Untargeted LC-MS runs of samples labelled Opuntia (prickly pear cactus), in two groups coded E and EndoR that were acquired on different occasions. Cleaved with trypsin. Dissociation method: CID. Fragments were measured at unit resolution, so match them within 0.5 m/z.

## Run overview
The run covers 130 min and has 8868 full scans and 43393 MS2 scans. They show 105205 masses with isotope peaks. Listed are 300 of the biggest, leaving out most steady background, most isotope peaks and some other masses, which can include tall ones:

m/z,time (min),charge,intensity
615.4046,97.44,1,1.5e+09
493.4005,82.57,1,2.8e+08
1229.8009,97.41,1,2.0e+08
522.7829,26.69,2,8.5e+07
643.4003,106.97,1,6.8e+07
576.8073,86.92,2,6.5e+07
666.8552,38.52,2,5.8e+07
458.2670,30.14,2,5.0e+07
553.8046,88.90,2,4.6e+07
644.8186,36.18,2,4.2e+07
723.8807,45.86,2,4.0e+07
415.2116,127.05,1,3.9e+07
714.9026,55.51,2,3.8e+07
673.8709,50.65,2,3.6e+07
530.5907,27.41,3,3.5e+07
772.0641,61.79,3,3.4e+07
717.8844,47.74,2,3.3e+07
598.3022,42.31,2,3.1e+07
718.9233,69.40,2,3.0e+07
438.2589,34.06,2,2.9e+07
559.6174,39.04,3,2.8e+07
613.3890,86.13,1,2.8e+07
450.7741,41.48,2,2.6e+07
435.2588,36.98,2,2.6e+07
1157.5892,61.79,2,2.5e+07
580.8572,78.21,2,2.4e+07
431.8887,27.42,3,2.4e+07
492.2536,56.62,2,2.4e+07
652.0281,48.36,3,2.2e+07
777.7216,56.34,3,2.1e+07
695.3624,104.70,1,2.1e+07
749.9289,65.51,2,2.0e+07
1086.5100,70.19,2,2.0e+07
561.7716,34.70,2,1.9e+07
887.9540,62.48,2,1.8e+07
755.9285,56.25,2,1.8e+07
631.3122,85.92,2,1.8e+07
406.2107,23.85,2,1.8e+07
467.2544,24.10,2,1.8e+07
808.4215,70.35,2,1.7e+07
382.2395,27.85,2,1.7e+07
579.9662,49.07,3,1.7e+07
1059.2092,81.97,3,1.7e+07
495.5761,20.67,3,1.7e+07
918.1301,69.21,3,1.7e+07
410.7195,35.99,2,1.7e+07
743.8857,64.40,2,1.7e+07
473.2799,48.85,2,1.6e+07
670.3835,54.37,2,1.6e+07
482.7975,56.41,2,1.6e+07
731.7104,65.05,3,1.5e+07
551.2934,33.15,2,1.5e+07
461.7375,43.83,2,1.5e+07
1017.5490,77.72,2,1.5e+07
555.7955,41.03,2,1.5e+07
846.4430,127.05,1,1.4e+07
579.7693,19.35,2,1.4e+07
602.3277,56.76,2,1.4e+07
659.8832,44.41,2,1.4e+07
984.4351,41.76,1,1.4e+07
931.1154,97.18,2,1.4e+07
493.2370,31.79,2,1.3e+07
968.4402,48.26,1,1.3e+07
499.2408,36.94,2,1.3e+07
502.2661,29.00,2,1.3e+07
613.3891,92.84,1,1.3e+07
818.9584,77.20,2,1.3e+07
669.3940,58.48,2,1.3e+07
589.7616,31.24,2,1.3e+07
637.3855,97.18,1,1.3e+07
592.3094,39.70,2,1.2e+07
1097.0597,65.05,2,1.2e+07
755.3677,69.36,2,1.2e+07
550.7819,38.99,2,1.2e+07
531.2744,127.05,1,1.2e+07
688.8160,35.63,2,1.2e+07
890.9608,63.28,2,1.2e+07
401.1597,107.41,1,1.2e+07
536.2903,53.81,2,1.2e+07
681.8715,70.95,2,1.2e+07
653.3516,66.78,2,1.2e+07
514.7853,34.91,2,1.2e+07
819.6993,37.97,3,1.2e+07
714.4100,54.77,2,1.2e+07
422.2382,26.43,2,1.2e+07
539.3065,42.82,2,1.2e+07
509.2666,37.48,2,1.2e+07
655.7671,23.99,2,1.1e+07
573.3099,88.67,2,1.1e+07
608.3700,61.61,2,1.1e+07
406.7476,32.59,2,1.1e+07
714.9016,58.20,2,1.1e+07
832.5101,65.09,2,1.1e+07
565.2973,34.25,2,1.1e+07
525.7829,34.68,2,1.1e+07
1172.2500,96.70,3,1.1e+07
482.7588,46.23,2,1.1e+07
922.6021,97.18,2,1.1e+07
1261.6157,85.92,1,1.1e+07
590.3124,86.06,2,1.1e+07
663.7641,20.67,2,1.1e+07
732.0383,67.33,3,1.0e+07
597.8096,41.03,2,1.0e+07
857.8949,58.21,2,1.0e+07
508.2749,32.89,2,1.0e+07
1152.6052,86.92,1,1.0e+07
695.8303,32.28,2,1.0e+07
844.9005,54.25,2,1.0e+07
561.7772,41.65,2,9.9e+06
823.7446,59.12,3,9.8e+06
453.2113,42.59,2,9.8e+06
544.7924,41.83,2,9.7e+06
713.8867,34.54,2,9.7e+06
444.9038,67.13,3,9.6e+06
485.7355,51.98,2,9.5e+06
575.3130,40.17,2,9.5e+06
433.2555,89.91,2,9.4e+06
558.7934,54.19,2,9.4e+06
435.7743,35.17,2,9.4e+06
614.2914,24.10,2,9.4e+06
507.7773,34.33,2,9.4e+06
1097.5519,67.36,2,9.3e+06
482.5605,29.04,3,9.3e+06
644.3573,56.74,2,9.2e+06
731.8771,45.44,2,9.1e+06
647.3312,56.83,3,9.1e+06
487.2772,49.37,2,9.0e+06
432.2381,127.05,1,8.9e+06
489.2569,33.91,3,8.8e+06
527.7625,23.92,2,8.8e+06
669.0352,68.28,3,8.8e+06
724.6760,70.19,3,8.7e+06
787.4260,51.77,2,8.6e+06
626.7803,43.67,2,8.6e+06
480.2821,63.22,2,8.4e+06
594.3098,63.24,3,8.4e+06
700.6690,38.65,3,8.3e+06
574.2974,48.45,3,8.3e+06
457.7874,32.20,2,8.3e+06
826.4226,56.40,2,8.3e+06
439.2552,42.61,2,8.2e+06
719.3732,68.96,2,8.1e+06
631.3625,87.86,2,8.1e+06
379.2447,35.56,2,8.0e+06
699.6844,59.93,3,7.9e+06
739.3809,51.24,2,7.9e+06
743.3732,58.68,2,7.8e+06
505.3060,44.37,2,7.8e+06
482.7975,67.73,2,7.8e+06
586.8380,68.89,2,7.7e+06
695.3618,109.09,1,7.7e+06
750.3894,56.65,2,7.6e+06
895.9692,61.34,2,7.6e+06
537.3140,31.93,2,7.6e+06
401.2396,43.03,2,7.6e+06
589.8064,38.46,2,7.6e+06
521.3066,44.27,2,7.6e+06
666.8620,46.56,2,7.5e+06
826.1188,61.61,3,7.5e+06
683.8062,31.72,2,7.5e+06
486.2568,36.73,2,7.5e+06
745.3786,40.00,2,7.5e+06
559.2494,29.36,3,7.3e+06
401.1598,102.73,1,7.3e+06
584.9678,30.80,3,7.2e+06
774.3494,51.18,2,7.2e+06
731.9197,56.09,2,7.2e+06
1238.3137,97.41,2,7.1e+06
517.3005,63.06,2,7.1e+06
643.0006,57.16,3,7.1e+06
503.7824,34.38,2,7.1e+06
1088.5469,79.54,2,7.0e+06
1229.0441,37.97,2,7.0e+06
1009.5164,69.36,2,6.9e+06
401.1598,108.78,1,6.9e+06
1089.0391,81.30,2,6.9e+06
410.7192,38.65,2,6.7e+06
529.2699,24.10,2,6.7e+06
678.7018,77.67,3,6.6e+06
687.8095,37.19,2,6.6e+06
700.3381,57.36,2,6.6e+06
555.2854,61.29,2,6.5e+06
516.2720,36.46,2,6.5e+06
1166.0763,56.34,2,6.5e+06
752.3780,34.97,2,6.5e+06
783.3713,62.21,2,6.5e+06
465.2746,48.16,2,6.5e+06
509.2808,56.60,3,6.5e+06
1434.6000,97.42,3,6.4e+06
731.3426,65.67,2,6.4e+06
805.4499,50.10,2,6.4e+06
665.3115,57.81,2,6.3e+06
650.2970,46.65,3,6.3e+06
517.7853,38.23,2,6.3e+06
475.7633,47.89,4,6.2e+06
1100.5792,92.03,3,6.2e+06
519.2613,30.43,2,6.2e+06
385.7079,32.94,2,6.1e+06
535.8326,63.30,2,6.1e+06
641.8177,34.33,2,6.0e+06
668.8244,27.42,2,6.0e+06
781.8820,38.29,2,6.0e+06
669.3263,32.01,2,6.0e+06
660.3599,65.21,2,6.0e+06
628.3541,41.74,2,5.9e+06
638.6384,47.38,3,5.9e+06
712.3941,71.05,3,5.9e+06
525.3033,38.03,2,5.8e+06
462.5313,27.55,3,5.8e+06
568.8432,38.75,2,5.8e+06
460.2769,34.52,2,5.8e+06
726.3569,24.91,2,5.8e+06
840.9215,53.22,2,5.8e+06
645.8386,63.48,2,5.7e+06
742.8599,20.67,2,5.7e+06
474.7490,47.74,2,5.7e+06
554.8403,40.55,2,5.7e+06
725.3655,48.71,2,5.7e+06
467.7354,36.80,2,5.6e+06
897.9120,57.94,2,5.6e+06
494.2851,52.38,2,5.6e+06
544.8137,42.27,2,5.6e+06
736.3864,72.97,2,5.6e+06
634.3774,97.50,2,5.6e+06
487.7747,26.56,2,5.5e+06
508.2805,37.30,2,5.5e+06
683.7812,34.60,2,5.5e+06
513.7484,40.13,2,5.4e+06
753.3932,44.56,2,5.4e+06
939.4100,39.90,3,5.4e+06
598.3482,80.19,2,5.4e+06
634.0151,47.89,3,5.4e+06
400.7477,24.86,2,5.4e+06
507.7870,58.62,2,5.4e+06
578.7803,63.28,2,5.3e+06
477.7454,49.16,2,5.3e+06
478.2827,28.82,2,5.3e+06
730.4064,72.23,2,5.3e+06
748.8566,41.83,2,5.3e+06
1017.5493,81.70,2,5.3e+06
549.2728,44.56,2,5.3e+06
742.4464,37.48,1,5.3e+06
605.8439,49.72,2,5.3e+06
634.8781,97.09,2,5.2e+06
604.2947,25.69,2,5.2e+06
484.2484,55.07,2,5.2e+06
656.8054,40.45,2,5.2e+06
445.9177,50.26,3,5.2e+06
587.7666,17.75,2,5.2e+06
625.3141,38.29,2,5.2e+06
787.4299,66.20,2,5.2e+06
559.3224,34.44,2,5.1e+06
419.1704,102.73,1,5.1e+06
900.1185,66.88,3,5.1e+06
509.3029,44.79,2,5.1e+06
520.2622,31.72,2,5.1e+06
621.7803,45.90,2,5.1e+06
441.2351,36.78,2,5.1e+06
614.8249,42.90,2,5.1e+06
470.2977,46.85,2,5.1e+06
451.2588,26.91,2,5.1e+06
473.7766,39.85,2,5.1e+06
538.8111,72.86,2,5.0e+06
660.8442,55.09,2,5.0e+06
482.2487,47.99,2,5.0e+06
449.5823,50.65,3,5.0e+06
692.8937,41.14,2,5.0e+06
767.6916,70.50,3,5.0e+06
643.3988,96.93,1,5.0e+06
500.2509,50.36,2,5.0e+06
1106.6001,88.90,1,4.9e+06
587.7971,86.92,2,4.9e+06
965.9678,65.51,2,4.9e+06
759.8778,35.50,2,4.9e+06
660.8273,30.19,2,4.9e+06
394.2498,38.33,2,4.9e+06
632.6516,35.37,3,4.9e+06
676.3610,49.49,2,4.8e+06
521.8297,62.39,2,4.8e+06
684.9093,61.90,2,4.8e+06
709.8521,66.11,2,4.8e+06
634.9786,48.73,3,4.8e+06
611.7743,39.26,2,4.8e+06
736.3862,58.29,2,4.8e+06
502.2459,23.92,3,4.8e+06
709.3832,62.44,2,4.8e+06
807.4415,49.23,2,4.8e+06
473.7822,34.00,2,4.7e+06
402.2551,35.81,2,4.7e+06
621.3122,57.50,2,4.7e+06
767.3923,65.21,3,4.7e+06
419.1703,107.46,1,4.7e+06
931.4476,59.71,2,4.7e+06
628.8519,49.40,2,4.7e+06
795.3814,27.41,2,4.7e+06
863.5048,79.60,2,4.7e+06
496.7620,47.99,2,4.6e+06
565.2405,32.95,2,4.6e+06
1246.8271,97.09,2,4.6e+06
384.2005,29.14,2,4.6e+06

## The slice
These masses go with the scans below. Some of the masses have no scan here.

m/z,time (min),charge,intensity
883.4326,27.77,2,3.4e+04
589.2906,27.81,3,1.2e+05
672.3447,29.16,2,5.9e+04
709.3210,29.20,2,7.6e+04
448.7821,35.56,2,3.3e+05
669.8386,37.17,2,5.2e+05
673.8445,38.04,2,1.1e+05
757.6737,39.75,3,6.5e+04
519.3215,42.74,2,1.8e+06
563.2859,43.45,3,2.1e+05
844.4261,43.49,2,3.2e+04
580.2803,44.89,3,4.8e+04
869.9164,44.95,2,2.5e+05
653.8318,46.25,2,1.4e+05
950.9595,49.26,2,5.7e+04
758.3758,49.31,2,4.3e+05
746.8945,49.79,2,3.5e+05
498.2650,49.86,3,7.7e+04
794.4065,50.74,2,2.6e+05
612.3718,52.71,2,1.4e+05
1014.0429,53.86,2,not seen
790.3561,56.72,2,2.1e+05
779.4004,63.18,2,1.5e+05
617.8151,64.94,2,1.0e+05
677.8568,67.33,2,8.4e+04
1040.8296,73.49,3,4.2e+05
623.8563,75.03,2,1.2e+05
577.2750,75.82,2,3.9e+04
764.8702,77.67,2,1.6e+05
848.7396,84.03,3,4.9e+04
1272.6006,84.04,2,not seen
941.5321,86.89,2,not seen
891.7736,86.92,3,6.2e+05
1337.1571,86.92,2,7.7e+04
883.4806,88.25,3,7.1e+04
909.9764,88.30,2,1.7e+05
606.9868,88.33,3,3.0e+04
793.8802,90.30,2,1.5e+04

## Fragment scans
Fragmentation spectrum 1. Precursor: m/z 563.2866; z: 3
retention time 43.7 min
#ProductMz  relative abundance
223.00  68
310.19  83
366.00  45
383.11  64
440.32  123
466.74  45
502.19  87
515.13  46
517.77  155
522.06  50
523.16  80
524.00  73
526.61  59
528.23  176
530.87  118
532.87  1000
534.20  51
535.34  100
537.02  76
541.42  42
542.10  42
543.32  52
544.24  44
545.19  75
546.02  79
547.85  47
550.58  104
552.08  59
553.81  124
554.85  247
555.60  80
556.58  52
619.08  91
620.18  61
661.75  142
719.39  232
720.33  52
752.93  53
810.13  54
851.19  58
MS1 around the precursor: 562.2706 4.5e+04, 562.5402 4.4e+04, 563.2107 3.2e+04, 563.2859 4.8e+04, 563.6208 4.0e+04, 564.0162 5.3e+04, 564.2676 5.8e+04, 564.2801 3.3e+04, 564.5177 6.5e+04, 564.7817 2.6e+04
Assignment: SYDPHIVQEPAIYR
Confidence: good
Other contenders: none close
Annotation: 310.19: y(5)^2+; 366.00: b(3); 535.34: b(9)^2+; 619.08: b(11)^2+ or y(5); 661.75: y(11)^2+; 719.39: y(12)^2+

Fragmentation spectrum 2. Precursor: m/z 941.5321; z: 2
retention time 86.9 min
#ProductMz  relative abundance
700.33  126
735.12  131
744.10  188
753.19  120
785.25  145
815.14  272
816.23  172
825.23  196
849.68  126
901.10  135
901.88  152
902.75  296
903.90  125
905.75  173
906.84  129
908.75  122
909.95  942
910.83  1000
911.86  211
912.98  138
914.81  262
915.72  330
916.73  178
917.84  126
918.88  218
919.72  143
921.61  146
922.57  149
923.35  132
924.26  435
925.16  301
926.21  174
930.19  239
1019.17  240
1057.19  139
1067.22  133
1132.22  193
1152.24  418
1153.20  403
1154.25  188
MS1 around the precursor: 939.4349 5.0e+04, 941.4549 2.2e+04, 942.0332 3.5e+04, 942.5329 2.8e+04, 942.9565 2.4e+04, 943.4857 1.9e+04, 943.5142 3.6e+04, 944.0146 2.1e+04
Assignment: ILLDIADALEANEQLIK
Confidence: tentative
Other contenders: none close
Annotation: 744.10: y(6); 815.14: y(7); 816.23: y(7) M+1; 825.23: b(8); 1057.19: y(9); 1067.22: b(10)

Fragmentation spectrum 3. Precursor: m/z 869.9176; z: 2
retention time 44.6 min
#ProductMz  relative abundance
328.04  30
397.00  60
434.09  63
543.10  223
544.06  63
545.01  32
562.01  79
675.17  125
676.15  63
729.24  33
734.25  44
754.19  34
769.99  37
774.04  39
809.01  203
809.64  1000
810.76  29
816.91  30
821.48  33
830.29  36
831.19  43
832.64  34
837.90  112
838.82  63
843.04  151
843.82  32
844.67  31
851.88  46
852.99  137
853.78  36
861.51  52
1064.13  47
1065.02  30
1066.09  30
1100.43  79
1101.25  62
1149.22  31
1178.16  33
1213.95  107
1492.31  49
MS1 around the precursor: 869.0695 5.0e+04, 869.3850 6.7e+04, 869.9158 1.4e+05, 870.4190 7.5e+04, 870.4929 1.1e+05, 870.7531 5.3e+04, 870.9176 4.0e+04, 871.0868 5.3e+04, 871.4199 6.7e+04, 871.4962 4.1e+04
Assignment: VM[Oxidation]VEDDM[Oxidation]LVIQGETK
Confidence: good
Other contenders: none close
Annotation: 328.04: b(3)-H2O; 434.09: y(4); 675.17: y(6); 676.15: y(6) M+1; 774.04: y(7); 851.88: b(7); 1064.13: b(9); 1065.02: b(9) M+1; 1492.31: y(13)

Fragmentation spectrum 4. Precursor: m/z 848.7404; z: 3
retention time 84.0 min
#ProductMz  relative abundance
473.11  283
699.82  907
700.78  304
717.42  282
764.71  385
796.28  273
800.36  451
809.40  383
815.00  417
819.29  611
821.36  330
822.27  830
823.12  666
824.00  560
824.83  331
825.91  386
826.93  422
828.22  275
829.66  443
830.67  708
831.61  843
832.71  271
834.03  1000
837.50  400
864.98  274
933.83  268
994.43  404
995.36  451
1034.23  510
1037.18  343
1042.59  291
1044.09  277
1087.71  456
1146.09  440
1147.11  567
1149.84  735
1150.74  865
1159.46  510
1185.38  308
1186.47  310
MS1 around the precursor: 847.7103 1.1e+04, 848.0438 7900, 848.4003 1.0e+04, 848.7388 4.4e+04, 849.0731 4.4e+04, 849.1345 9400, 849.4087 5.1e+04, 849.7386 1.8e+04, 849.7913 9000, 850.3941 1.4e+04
Assignment: NLTEEEVAFISQC[Carbamidomethyl]ATNYTNLAR
Confidence: good
Other contenders: none close
Annotation: 473.11: y(4); 699.82: y(12)^2+; 1044.09: y(18)^2+; 1159.46: y(20)^2+; 1185.38: b(21)^2+

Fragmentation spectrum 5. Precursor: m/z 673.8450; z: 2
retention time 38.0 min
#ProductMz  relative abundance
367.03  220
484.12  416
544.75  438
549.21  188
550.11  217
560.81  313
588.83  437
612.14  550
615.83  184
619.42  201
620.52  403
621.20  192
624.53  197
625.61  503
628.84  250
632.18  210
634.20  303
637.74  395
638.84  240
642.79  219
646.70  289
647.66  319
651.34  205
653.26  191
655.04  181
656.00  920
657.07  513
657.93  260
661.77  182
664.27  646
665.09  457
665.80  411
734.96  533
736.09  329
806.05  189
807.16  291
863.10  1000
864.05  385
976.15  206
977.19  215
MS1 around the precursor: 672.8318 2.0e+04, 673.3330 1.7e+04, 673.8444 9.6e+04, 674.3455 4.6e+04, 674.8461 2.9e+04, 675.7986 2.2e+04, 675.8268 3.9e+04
Assignment: AVSLLGAGESDEAK
Confidence: good
Other contenders: none close
Annotation: 484.12: b(5); 549.21: y(5); 588.83: y(12)^2+; 612.14: b(7); 734.96: y(7); 736.09: y(7) M+1; 806.05: y(8); 863.10: y(9); 864.05: y(9) M+1; 976.15: y(10)

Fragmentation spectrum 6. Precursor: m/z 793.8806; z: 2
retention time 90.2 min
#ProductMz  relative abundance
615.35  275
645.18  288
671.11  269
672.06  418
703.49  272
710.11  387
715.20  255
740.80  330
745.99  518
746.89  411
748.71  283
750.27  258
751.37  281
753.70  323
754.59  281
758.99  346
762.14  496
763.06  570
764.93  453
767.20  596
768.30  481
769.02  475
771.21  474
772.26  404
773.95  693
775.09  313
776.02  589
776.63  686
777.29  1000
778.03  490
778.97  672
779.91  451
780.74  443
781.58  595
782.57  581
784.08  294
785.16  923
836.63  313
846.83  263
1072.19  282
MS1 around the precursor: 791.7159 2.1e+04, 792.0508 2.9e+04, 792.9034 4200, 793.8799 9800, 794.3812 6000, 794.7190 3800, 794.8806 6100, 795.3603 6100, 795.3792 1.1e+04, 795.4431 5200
Assignment: DELFGQFFDALER
Confidence: speculative
Other contenders: none close
Annotation: 615.35: y(10)^2+; 672.06: y(11)^2+; 750.27: y(6); 785.16: precursor-H2O^2+

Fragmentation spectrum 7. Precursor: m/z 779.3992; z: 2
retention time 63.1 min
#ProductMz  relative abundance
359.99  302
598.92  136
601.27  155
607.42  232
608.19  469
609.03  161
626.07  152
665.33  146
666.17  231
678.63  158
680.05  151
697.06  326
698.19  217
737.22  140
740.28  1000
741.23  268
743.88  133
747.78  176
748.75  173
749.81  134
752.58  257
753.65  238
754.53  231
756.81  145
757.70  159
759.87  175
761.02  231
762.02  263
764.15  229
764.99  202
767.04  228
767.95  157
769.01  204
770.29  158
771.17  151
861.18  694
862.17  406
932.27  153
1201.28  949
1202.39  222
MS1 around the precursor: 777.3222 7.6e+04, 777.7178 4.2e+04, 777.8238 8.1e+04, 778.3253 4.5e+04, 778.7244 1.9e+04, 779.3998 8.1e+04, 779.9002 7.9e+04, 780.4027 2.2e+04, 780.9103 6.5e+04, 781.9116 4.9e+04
Assignment: LDDPANAPFLESIR
Confidence: good
Other contenders: none close
Annotation: 608.19: b(6)-H2O or y(11)^2+; 626.07: b(6); 665.33: y(12)^2+; 680.05: b(7)-NH3; 697.06: b(7); 764.15: y(6); 770.29: precursor-H2O^2+; 861.18: y(7); 862.17: y(7) M+1; 932.27: y(8)

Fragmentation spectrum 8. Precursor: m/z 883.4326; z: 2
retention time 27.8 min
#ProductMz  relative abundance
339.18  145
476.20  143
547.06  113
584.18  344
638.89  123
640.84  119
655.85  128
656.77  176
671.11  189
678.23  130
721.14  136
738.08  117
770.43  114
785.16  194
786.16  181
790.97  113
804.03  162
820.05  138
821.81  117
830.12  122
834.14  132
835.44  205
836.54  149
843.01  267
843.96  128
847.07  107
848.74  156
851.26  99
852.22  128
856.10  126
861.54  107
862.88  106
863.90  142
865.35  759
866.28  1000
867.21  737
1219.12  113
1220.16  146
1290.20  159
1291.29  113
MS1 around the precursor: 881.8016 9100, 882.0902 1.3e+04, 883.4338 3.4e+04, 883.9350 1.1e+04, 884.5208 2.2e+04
Assignment: SREETNSSNTLATLDK
Confidence: tentative
Other contenders: none close
Annotation: 476.20: y(4); 547.06: y(5); 804.03: b(7); 1219.12: b(11); 1290.20: b(12); 1291.29: b(12) M+1

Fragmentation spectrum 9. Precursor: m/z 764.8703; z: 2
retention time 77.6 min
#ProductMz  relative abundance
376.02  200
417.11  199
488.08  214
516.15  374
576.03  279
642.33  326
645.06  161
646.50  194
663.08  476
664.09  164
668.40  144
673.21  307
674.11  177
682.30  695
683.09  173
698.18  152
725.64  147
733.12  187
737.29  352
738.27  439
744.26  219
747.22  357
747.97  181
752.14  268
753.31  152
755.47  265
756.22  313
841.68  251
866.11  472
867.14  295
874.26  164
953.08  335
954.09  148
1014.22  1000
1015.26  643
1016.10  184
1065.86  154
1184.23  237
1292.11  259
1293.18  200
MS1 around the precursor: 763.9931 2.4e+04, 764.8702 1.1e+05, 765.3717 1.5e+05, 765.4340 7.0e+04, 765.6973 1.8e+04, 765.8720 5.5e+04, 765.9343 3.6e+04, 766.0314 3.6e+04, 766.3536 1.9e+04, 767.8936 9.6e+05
Assignment: no peptide assigned

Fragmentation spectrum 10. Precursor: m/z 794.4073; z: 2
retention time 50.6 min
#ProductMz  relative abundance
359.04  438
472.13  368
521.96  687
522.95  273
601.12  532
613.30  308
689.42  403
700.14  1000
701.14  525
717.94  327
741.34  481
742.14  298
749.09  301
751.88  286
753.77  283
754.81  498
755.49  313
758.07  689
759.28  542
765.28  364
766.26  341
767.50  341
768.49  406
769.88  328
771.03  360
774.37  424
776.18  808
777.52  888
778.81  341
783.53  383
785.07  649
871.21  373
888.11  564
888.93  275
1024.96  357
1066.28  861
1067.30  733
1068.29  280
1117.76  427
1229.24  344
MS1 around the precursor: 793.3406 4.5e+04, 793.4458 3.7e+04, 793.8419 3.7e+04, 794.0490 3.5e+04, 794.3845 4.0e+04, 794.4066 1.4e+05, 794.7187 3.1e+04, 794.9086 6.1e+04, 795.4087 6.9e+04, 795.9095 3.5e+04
Assignment: TM[Oxidation]SADPVAVVELPSR
Confidence: good
Other contenders: none close
Annotation: 359.04: y(3); 472.13: y(4); 521.96: b(5); 522.95: b(5) M+1; 601.12: y(5); 700.14: y(6); 701.14: y(6) M+1; 785.07: precursor-H2O^2+; 888.11: b(9); 888.93: b(9) M+1; 1066.28: y(10); 1067.30: y(10) M+1

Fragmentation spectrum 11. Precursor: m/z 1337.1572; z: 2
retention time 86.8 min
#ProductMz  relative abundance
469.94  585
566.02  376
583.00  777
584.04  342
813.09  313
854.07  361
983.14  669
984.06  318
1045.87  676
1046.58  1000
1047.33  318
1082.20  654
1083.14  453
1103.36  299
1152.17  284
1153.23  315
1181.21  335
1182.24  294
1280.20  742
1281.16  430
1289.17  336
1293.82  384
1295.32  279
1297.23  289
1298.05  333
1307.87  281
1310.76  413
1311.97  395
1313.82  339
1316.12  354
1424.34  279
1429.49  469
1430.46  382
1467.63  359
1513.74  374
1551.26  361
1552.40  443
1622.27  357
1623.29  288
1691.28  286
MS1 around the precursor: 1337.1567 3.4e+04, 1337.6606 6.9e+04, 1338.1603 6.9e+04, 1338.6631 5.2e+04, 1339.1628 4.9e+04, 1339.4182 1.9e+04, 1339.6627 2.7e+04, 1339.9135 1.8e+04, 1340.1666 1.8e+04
Assignment: NPEEIPWGQAGAEIVVESTGVFTDK
Confidence: good
Other contenders: none close
Annotation: 469.94: b(4); 566.02: b(5)-NH3; 583.00: b(5); 584.04: b(5) M+1; 854.07: y(8); 983.14: y(9); 984.06: y(9) M+1; 1045.87: y(20)^2+; 1082.20: y(10); 1083.14: y(10) M+1; 1181.21: y(11); 1182.24: y(11) M+1; 1280.20: y(24)^2+

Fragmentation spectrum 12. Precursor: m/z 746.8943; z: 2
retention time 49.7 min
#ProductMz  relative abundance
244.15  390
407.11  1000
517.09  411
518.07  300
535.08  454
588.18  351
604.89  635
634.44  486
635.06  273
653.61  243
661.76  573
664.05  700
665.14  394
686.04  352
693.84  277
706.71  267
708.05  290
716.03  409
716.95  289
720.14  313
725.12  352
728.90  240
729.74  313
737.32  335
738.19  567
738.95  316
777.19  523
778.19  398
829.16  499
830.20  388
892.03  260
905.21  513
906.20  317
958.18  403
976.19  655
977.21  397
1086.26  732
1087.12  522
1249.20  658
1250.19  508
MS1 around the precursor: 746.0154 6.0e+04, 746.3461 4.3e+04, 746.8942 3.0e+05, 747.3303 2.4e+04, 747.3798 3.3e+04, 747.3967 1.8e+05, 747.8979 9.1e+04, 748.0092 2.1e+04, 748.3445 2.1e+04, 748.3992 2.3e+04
Assignment: VAQFAAQLEQYPK
Confidence: firm
Other contenders: none close
Annotation: 244.15: y(2); 407.11: y(3); 517.09: b(5); 535.08: y(4); 588.18: b(6); 661.76: y(11)^2+; 664.05: y(5); 665.14: y(5) M+1; 716.03: b(7); 777.19: y(6); 829.16: b(8); 905.21: y(7); 906.20: y(7) M+1; 958.18: b(9); 976.19: y(8); 977.21: y(8) M+1; 1086.26: b(10); 1087.12: b(10) M+1; 1249.20: b(11); 1250.19: b(11) M+1

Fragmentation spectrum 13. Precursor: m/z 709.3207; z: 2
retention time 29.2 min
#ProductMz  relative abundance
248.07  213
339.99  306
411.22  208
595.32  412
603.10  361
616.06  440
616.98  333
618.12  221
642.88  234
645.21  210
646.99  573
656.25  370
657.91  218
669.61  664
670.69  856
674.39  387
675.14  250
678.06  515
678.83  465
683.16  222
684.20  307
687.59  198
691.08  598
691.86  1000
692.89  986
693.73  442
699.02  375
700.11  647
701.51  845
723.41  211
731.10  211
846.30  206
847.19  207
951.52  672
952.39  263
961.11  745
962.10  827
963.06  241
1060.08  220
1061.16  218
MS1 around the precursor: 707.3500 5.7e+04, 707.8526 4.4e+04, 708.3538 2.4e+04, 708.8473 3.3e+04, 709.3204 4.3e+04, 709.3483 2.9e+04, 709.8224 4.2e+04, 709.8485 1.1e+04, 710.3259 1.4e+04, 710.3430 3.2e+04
Assignment: EVEVDDDPAEATK
Confidence: firm
Other contenders: none close
Annotation: 248.07: y(2); 595.32: y(11)^2+; 616.06: y(6); 645.21: y(12)^2+; 700.11: precursor-H2O^2+; 731.10: y(7); 846.30: y(8); 961.11: y(9)

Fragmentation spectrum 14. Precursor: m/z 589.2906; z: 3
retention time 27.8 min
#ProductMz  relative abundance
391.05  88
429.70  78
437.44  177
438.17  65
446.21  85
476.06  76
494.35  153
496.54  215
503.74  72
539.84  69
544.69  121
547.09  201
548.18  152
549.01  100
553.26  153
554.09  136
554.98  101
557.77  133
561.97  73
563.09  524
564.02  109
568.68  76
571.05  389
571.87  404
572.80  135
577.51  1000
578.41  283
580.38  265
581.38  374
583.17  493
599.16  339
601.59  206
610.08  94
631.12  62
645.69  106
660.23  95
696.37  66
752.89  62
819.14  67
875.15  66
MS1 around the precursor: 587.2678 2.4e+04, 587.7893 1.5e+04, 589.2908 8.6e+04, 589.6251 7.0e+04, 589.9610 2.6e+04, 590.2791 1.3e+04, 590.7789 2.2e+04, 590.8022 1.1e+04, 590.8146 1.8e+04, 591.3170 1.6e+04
Assignment: SREETNSSNTLATLDK
Confidence: good
Other contenders: none close
Annotation: 437.44: b(8)-H2O^2+; 438.17: y(8)^2+; 446.21: b(8)^2+; 494.35: b(9)-H2O^2+; 544.69: b(10)-H2O^2+; 547.09: y(5); 645.69: b(12)^2+; 660.23: y(6); 696.37: b(13)^2+

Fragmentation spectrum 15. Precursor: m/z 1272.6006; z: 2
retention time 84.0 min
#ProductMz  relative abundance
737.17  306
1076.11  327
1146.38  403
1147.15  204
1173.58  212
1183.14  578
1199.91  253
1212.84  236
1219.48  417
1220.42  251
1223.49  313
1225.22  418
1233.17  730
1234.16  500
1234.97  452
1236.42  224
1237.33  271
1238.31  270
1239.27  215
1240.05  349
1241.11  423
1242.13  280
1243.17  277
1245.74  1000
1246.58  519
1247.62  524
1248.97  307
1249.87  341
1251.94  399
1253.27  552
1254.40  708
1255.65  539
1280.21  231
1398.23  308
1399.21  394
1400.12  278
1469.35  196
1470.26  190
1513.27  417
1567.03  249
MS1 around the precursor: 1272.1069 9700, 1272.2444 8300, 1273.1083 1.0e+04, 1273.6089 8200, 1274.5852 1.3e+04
Assignment: NLTEEEVAFISQC[Carbamidomethyl]ATNYTNLAR
Confidence: tentative
Other contenders: KYPVPANPDGFLVADMSSNFC[Carbamidomethyl]SK (speculative)
Annotation for the first candidate: 737.17: y(6); 1146.38: b(10); 1183.14: y(10); 1233.17: b(11); 1234.16: b(11) M+1; 1398.23: y(12)

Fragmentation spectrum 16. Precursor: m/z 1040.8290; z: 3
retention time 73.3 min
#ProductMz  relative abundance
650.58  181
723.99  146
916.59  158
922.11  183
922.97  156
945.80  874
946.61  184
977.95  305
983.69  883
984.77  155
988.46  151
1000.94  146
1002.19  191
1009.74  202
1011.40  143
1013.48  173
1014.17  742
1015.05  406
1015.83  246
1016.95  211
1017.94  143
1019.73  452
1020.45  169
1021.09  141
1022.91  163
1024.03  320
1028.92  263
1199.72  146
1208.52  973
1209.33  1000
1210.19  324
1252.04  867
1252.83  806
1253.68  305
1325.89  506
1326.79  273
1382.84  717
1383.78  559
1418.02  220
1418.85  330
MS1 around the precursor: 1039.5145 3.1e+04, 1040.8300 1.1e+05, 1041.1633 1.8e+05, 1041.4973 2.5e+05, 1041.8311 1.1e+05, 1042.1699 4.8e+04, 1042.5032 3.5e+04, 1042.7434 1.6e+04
Assignment: ATIANM[Oxidation]SPEYGATM[Oxidation]GFFPVDHVTLDYLK
Confidence: good
Other contenders: none close
Annotation: 650.58: y(11)^2+; 723.99: y(12)^2+; 922.11: y(24)^3+; 945.80: y(25)^3+; 983.69: y(26)^3+; 988.46: y(8); 1009.74: b(19)^2+; 1014.17: y(18)^2+; 1199.72: y(21)-H2O^2+; 1208.52: y(21)^2+; 1252.04: y(22)^2+; 1325.89: y(23)^2+; 1382.84: y(24)^2+; 1418.02: y(25)^2+

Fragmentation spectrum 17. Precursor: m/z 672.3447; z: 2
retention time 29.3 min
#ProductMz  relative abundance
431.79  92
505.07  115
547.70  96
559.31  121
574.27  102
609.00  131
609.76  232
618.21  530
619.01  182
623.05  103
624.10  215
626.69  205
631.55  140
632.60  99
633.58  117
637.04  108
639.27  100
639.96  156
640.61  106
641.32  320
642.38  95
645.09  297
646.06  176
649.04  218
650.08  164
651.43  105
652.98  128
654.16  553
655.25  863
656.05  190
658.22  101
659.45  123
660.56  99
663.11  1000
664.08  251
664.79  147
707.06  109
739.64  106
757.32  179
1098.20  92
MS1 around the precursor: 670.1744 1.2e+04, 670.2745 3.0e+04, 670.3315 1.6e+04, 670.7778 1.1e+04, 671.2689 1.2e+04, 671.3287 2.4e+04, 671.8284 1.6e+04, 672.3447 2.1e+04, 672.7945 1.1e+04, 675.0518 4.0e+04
Assignment: QLAEADAAVEAQK
Confidence: tentative
Other contenders: none close
Annotation: 574.27: y(5); 663.11: precursor-H2O^2+

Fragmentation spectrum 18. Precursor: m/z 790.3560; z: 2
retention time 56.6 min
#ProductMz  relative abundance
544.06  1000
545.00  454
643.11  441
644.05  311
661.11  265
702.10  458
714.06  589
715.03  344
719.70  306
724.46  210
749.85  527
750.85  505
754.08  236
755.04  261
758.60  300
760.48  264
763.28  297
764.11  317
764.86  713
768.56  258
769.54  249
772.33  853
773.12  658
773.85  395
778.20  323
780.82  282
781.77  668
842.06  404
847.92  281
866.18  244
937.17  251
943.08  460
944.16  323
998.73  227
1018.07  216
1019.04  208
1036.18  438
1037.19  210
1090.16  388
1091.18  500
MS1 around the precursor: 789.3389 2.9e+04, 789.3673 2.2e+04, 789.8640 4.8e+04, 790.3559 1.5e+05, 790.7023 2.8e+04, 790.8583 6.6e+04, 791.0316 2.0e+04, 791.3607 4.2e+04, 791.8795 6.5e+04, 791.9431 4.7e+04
Assignment: ASTTEFTQAVC[Carbamidomethyl]DHL
Confidence: firm
Other contenders: none close
Annotation: 544.06: y(4); 545.00: y(4) M+1; 643.11: y(5); 714.06: y(6); 715.03: y(6) M+1; 842.06: y(7); 866.18: b(8); 937.17: b(9); 943.08: y(8); 944.16: y(8) M+1; 1018.07: b(10)-H2O; 1036.18: b(10); 1037.19: b(10) M+1; 1090.16: y(9)

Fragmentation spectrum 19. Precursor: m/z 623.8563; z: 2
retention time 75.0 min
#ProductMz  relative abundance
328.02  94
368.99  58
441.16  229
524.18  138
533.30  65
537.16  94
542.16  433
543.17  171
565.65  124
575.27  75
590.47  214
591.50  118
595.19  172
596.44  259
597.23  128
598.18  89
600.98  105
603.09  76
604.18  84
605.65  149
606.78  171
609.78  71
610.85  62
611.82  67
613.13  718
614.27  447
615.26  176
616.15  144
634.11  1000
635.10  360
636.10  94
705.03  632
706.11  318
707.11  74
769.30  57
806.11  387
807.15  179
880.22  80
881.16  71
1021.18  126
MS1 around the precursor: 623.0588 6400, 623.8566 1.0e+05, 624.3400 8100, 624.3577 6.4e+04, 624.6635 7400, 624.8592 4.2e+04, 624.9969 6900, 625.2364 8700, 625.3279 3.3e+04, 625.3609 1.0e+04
Assignment: TLLITAPGLGQY
Confidence: firm
Other contenders: none close
Annotation: 328.02: b(3); 441.16: b(4); 524.18: b(5)-H2O; 537.16: y(5); 542.16: b(5); 543.17: b(5) M+1; 595.19: b(6)-H2O; 613.13: b(6); 634.11: y(6); 635.10: y(6) M+1; 705.03: y(7); 706.11: y(7) M+1; 806.11: y(8); 807.15: y(8) M+1; 880.22: b(9)

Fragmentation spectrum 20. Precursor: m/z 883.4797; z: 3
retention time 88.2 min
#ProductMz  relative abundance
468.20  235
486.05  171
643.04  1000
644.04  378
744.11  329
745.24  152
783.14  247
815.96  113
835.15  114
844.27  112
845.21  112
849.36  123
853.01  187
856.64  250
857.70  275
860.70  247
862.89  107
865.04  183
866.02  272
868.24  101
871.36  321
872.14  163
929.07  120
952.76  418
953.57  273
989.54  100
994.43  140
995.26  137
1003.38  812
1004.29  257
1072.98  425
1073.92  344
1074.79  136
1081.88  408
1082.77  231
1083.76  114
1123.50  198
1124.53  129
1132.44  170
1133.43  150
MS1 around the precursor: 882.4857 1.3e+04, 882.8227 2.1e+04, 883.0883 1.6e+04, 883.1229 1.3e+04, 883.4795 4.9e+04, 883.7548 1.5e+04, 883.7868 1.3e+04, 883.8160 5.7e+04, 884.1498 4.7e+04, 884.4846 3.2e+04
Assignment: EAALTPTVPVGTLATLLANATPDQQR
Confidence: good
Other contenders: none close
Annotation: 486.05: b(5); 643.04: y(5); 644.04: y(5) M+1; 744.11: y(6); 745.24: y(6) M+1; 783.14: b(8); 815.96: b(17)-H2O^2+; 835.15: y(16)^2+; 860.70: b(18)^2+; 929.07: y(8); 952.76: b(20)^2+; 994.43: b(21)-H2O^2+; 1003.38: b(21)^2+; 1081.88: y(21)^2+; 1132.44: y(22)^2+

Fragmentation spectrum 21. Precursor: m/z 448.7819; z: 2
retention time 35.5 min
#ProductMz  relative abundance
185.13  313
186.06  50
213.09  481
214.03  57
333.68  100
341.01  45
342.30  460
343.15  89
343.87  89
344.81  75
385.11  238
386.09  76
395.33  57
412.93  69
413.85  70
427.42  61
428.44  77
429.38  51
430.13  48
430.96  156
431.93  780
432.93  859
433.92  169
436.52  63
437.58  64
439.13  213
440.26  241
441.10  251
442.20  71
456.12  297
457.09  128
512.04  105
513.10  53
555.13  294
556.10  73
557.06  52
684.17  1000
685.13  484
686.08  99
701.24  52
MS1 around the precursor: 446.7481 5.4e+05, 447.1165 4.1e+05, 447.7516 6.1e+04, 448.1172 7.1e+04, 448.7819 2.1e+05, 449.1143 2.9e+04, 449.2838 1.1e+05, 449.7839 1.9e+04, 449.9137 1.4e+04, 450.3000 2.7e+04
Assignment: VIEVAPIR
Confidence: fair
Other contenders: none close
Annotation: 185.13: a(2); 213.09: b(2); 333.68: y(6)-H2O^2+; 385.11: y(3); 386.09: y(3) M+1; 439.13: y(4)-NH3; 441.10: b(4); 442.20: b(4) M+1; 456.12: y(4); 512.04: b(5); 555.13: y(5); 556.10: y(5) M+1; 684.17: y(6); 685.13: y(6) M+1

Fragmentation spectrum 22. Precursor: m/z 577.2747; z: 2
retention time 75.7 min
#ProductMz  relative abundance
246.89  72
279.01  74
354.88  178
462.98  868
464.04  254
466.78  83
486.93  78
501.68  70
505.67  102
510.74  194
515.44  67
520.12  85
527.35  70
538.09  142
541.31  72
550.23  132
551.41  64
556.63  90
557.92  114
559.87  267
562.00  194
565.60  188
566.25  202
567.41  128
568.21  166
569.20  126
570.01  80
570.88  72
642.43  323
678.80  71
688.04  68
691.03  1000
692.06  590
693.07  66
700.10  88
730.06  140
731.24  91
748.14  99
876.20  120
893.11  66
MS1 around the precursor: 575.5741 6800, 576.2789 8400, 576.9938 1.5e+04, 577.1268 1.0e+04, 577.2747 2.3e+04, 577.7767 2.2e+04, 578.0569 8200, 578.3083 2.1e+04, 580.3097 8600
Assignment: FEFPAVDTLD
Confidence: speculative
Other contenders: none close
Annotation: 246.89: y(2); 462.98: y(4); 464.04: y(4) M+1; 562.00: y(5); 568.21: precursor-H2O^2+; 691.03: b(6); 692.06: b(6) M+1; 730.06: y(7)

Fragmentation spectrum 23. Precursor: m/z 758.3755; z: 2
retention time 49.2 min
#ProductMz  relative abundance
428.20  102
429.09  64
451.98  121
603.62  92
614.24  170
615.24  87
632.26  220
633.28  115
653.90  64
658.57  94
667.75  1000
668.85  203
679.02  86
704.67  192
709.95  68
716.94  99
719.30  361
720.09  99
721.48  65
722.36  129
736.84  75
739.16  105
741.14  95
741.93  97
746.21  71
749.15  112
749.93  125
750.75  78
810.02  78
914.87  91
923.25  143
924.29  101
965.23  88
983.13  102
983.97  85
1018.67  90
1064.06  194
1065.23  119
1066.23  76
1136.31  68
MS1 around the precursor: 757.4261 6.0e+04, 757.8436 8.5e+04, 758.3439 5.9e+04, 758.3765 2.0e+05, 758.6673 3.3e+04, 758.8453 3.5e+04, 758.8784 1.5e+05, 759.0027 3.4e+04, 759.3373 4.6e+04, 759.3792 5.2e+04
Assignment: HIEEASGLGAVAAGAY
Confidence: tentative
Other contenders: none close
Annotation: 451.98: y(5); 632.26: b(14)^2+; 667.75: b(15)^2+; 679.02: y(8); 749.15: precursor-H2O^2+; 965.23: b(10); 1136.31: y(13)

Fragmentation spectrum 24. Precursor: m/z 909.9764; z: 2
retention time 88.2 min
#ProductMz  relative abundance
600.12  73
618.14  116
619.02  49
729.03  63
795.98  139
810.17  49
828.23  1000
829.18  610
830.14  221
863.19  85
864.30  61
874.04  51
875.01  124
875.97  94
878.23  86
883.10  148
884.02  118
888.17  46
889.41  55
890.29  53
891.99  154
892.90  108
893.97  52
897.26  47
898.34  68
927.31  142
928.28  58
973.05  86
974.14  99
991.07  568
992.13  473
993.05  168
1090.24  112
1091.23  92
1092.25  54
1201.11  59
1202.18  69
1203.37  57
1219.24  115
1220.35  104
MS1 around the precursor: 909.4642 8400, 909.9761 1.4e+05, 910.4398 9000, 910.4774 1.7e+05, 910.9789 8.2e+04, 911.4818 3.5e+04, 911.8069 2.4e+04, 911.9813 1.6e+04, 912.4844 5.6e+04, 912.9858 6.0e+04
Assignment: DIQGWEYVPLGPFLGK
Confidence: good
Other contenders: none close
Annotation: 618.14: y(6); 619.02: y(6) M+1; 729.03: b(6); 795.98: y(14)^2+; 810.17: y(8)-H2O; 828.23: y(8); 829.18: y(8) M+1; 874.04: b(7)-H2O; 875.01: b(7)-NH3; 891.99: b(7); 892.90: b(7) M+1; 927.31: y(9); 928.28: y(9) M+1; 973.05: b(8)-H2O; 974.14: b(8)-NH3; 991.07: b(8); 1090.24: y(10); 1091.23: y(10) M+1; 1201.11: b(10); 1219.24: y(11); 1220.35: y(11) M+1

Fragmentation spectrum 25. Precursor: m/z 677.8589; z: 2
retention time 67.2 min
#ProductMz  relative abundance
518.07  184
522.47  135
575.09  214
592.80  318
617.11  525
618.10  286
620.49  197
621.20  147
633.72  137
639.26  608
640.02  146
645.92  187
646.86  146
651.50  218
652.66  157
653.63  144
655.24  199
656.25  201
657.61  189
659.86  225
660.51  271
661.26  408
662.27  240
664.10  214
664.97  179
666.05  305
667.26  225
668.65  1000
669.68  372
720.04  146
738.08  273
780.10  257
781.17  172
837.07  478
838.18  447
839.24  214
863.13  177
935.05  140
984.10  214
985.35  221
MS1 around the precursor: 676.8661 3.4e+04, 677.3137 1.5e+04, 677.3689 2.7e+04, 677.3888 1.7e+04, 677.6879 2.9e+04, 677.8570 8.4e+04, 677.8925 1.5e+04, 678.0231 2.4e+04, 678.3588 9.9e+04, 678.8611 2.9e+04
Assignment: AGELFGYPLM[Oxidation]IK
Confidence: good
Other contenders: none close
Annotation: 518.07: b(5); 575.09: b(6); 617.11: y(5); 668.65: precursor-H2O^2+; 720.04: b(7)-H2O; 738.08: b(7); 780.10: y(6); 837.07: y(7); 984.10: y(8)

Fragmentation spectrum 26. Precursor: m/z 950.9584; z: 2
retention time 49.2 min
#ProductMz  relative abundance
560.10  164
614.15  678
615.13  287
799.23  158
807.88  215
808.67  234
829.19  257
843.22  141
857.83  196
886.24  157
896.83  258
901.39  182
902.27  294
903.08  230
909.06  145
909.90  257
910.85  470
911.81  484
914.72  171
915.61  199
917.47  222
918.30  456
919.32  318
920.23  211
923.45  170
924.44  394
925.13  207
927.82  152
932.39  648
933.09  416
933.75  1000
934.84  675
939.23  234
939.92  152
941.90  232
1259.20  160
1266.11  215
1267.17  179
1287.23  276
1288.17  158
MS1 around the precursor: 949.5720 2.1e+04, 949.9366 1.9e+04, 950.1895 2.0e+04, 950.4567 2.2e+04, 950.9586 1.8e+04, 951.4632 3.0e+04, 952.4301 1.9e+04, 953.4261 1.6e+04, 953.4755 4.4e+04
Assignment: SVVTTFTQQDM[Oxidation]C[Carbamidomethyl]GAIVK
Confidence: fair
Other contenders: GEALSRRMC[Carbamidomethyl]PQNPQEK (speculative)
Annotation for the first candidate: 808.67: y(14)^2+; 857.83: y(15)^2+; 941.90: precursor-H2O^2+

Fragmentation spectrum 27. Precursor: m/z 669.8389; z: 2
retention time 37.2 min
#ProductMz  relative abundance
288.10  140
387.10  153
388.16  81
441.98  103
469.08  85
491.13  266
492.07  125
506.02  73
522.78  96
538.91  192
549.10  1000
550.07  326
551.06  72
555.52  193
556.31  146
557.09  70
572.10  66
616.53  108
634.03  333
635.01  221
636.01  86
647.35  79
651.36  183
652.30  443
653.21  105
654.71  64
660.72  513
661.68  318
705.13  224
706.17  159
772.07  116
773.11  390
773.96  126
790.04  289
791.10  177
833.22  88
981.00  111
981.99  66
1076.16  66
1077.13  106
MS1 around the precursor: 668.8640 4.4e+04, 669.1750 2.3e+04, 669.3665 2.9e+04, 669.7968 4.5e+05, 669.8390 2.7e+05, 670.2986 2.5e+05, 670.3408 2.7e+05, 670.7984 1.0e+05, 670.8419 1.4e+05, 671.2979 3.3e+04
Assignment: VYNEQGVPASFK
Confidence: good
Other contenders: none close
Annotation: 506.02: b(4); 538.91: y(10)^2+; 549.10: y(5); 550.07: y(5) M+1; 634.03: b(5); 660.72: precursor-H2O^2+; 705.13: y(7); 772.07: b(7)-H2O; 773.11: b(7)-NH3; 773.96: b(7)-NH3 M+1; 790.04: b(7); 791.10: b(7) M+1; 833.22: y(8); 1076.16: y(10)

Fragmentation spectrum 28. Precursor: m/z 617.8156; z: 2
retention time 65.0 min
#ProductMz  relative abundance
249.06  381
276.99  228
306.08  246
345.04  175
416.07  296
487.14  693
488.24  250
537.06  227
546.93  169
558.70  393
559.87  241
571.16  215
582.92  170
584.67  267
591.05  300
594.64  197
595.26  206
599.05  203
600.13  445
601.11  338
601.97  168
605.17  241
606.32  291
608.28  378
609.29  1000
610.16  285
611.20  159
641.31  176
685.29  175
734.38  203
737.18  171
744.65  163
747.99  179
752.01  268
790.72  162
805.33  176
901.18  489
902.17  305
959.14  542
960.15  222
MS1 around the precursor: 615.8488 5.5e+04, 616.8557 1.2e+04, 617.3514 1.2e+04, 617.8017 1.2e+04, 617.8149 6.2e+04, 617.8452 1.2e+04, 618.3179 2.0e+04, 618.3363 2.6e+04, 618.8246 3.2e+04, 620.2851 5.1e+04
Assignment: WFDEAVAAGLR
Confidence: speculative
Other contenders: WFDDAIAAGLR (speculative)
Annotation for the first candidate: 306.08: a(2); 345.04: y(3); 416.07: y(4); 487.14: y(5); 488.24: y(5) M+1; 901.18: y(9); 902.17: y(9) M+1

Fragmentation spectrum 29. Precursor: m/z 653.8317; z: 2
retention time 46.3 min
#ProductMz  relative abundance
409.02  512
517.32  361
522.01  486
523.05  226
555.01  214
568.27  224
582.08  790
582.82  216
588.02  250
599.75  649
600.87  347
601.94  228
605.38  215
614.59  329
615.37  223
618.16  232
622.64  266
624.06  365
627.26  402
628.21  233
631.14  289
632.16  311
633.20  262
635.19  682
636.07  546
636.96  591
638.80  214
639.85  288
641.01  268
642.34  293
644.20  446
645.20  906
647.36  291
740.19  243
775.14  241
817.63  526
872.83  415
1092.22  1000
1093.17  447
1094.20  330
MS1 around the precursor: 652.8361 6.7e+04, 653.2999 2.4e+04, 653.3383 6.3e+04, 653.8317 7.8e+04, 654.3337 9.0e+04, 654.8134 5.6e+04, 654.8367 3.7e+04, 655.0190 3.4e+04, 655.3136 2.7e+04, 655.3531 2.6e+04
Assignment: TIDNDILLM[Oxidation]DK
Confidence: speculative
Other contenders: none close
Annotation: 409.02: y(3); 522.01: y(4); 523.05: y(4) M+1; 618.16: y(5)-NH3; 635.19: y(5); 1092.22: y(9); 1093.17: y(9) M+1

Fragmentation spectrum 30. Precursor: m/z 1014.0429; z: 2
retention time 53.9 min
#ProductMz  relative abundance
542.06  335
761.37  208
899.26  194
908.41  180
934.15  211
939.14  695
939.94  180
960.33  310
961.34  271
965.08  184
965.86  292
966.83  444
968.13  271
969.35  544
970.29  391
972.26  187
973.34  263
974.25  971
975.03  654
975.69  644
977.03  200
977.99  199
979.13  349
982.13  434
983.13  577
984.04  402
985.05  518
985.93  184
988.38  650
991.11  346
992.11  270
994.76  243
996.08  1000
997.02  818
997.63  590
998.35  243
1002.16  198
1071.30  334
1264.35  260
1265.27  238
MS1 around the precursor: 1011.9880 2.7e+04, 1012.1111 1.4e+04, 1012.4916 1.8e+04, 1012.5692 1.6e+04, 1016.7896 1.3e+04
Assignment: VIQQM[Oxidation]M[Oxidation]PVVSQVLGGGPVR
Confidence: tentative
Other contenders: none close
Annotation: 542.06: y(6); 969.35: y(10); 970.29: y(10) M+1

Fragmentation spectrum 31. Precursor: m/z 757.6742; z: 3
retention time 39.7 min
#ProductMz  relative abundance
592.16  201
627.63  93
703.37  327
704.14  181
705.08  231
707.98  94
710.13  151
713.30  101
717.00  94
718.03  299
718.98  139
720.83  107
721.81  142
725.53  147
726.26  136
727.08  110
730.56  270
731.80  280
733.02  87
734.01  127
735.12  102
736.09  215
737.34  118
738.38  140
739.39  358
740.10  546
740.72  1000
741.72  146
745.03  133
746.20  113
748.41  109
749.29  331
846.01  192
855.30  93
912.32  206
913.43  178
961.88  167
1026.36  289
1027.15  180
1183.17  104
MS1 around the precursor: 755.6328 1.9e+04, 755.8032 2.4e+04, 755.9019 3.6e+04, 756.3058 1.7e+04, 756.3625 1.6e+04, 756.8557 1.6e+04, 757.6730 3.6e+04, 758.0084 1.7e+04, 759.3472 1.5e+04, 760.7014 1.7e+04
Assignment: unassigned

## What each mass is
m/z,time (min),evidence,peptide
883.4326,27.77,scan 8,SREETNSSNTLATLDK (uncertain)
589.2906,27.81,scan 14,SREETNSSNTLATLDK
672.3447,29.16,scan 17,QLAEADAAVEAQK (uncertain)
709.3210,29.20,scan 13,EVEVDDDPAEATK
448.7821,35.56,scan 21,VIEVAPIR (uncertain)
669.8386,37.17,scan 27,VYNEQGVPASFK
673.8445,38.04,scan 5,AVSLLGAGESDEAK
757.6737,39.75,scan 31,no label
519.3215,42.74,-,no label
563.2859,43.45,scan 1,SYDPHIVQEPAIYR
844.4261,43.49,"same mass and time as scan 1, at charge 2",SYDPHIVQEPAIYR
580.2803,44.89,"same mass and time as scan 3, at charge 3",VM[Oxidation]VEDDM[Oxidation]LVIQGETK
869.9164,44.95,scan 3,VM[Oxidation]VEDDM[Oxidation]LVIQGETK
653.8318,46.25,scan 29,TIDNDILLM[Oxidation]DK (only a guess)
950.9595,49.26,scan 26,SVVTTFTQQDM[Oxidation]C[Carbamidomethyl]GAIVK (uncertain)
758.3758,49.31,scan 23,HIEEASGLGAVAAGAY (only a guess)
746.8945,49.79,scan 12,VAQFAAQLEQYPK
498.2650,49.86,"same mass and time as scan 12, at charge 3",VAQFAAQLEQYPK
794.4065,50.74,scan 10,TM[Oxidation]SADPVAVVELPSR
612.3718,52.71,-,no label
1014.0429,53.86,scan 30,VIQQM[Oxidation]M[Oxidation]PVVSQVLGGGPVR (uncertain)
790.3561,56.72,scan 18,ASTTEFTQAVC[Carbamidomethyl]DHL
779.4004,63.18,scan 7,LDDPANAPFLESIR
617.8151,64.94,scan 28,WFDEAVAAGLR (only a guess)
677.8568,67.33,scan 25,AGELFGYPLM[Oxidation]IK
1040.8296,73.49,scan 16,ATIANM[Oxidation]SPEYGATM[Oxidation]GFFPVDHVTLDYLK
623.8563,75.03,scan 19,TLLITAPGLGQY
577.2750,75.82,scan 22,FEFPAVDTLD (only a guess)
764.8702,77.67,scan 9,no label
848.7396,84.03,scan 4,NLTEEEVAFISQC[Carbamidomethyl]ATNYTNLAR
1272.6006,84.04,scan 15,NLTEEEVAFISQC[Carbamidomethyl]ATNYTNLAR (only a guess)
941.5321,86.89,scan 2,ILLDIADALEANEQLIK (uncertain)
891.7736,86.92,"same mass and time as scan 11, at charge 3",NPEEIPWGQAGAEIVVESTGVFTDK
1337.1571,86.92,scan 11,NPEEIPWGQAGAEIVVESTGVFTDK
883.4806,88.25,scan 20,EAALTPTVPVGTLATLLANATPDQQR
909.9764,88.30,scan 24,DIQGWEYVPLGPFLGK
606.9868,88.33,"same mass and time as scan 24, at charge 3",DIQGWEYVPLGPFLGK
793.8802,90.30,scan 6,DELFGQFFDALER (only a guess)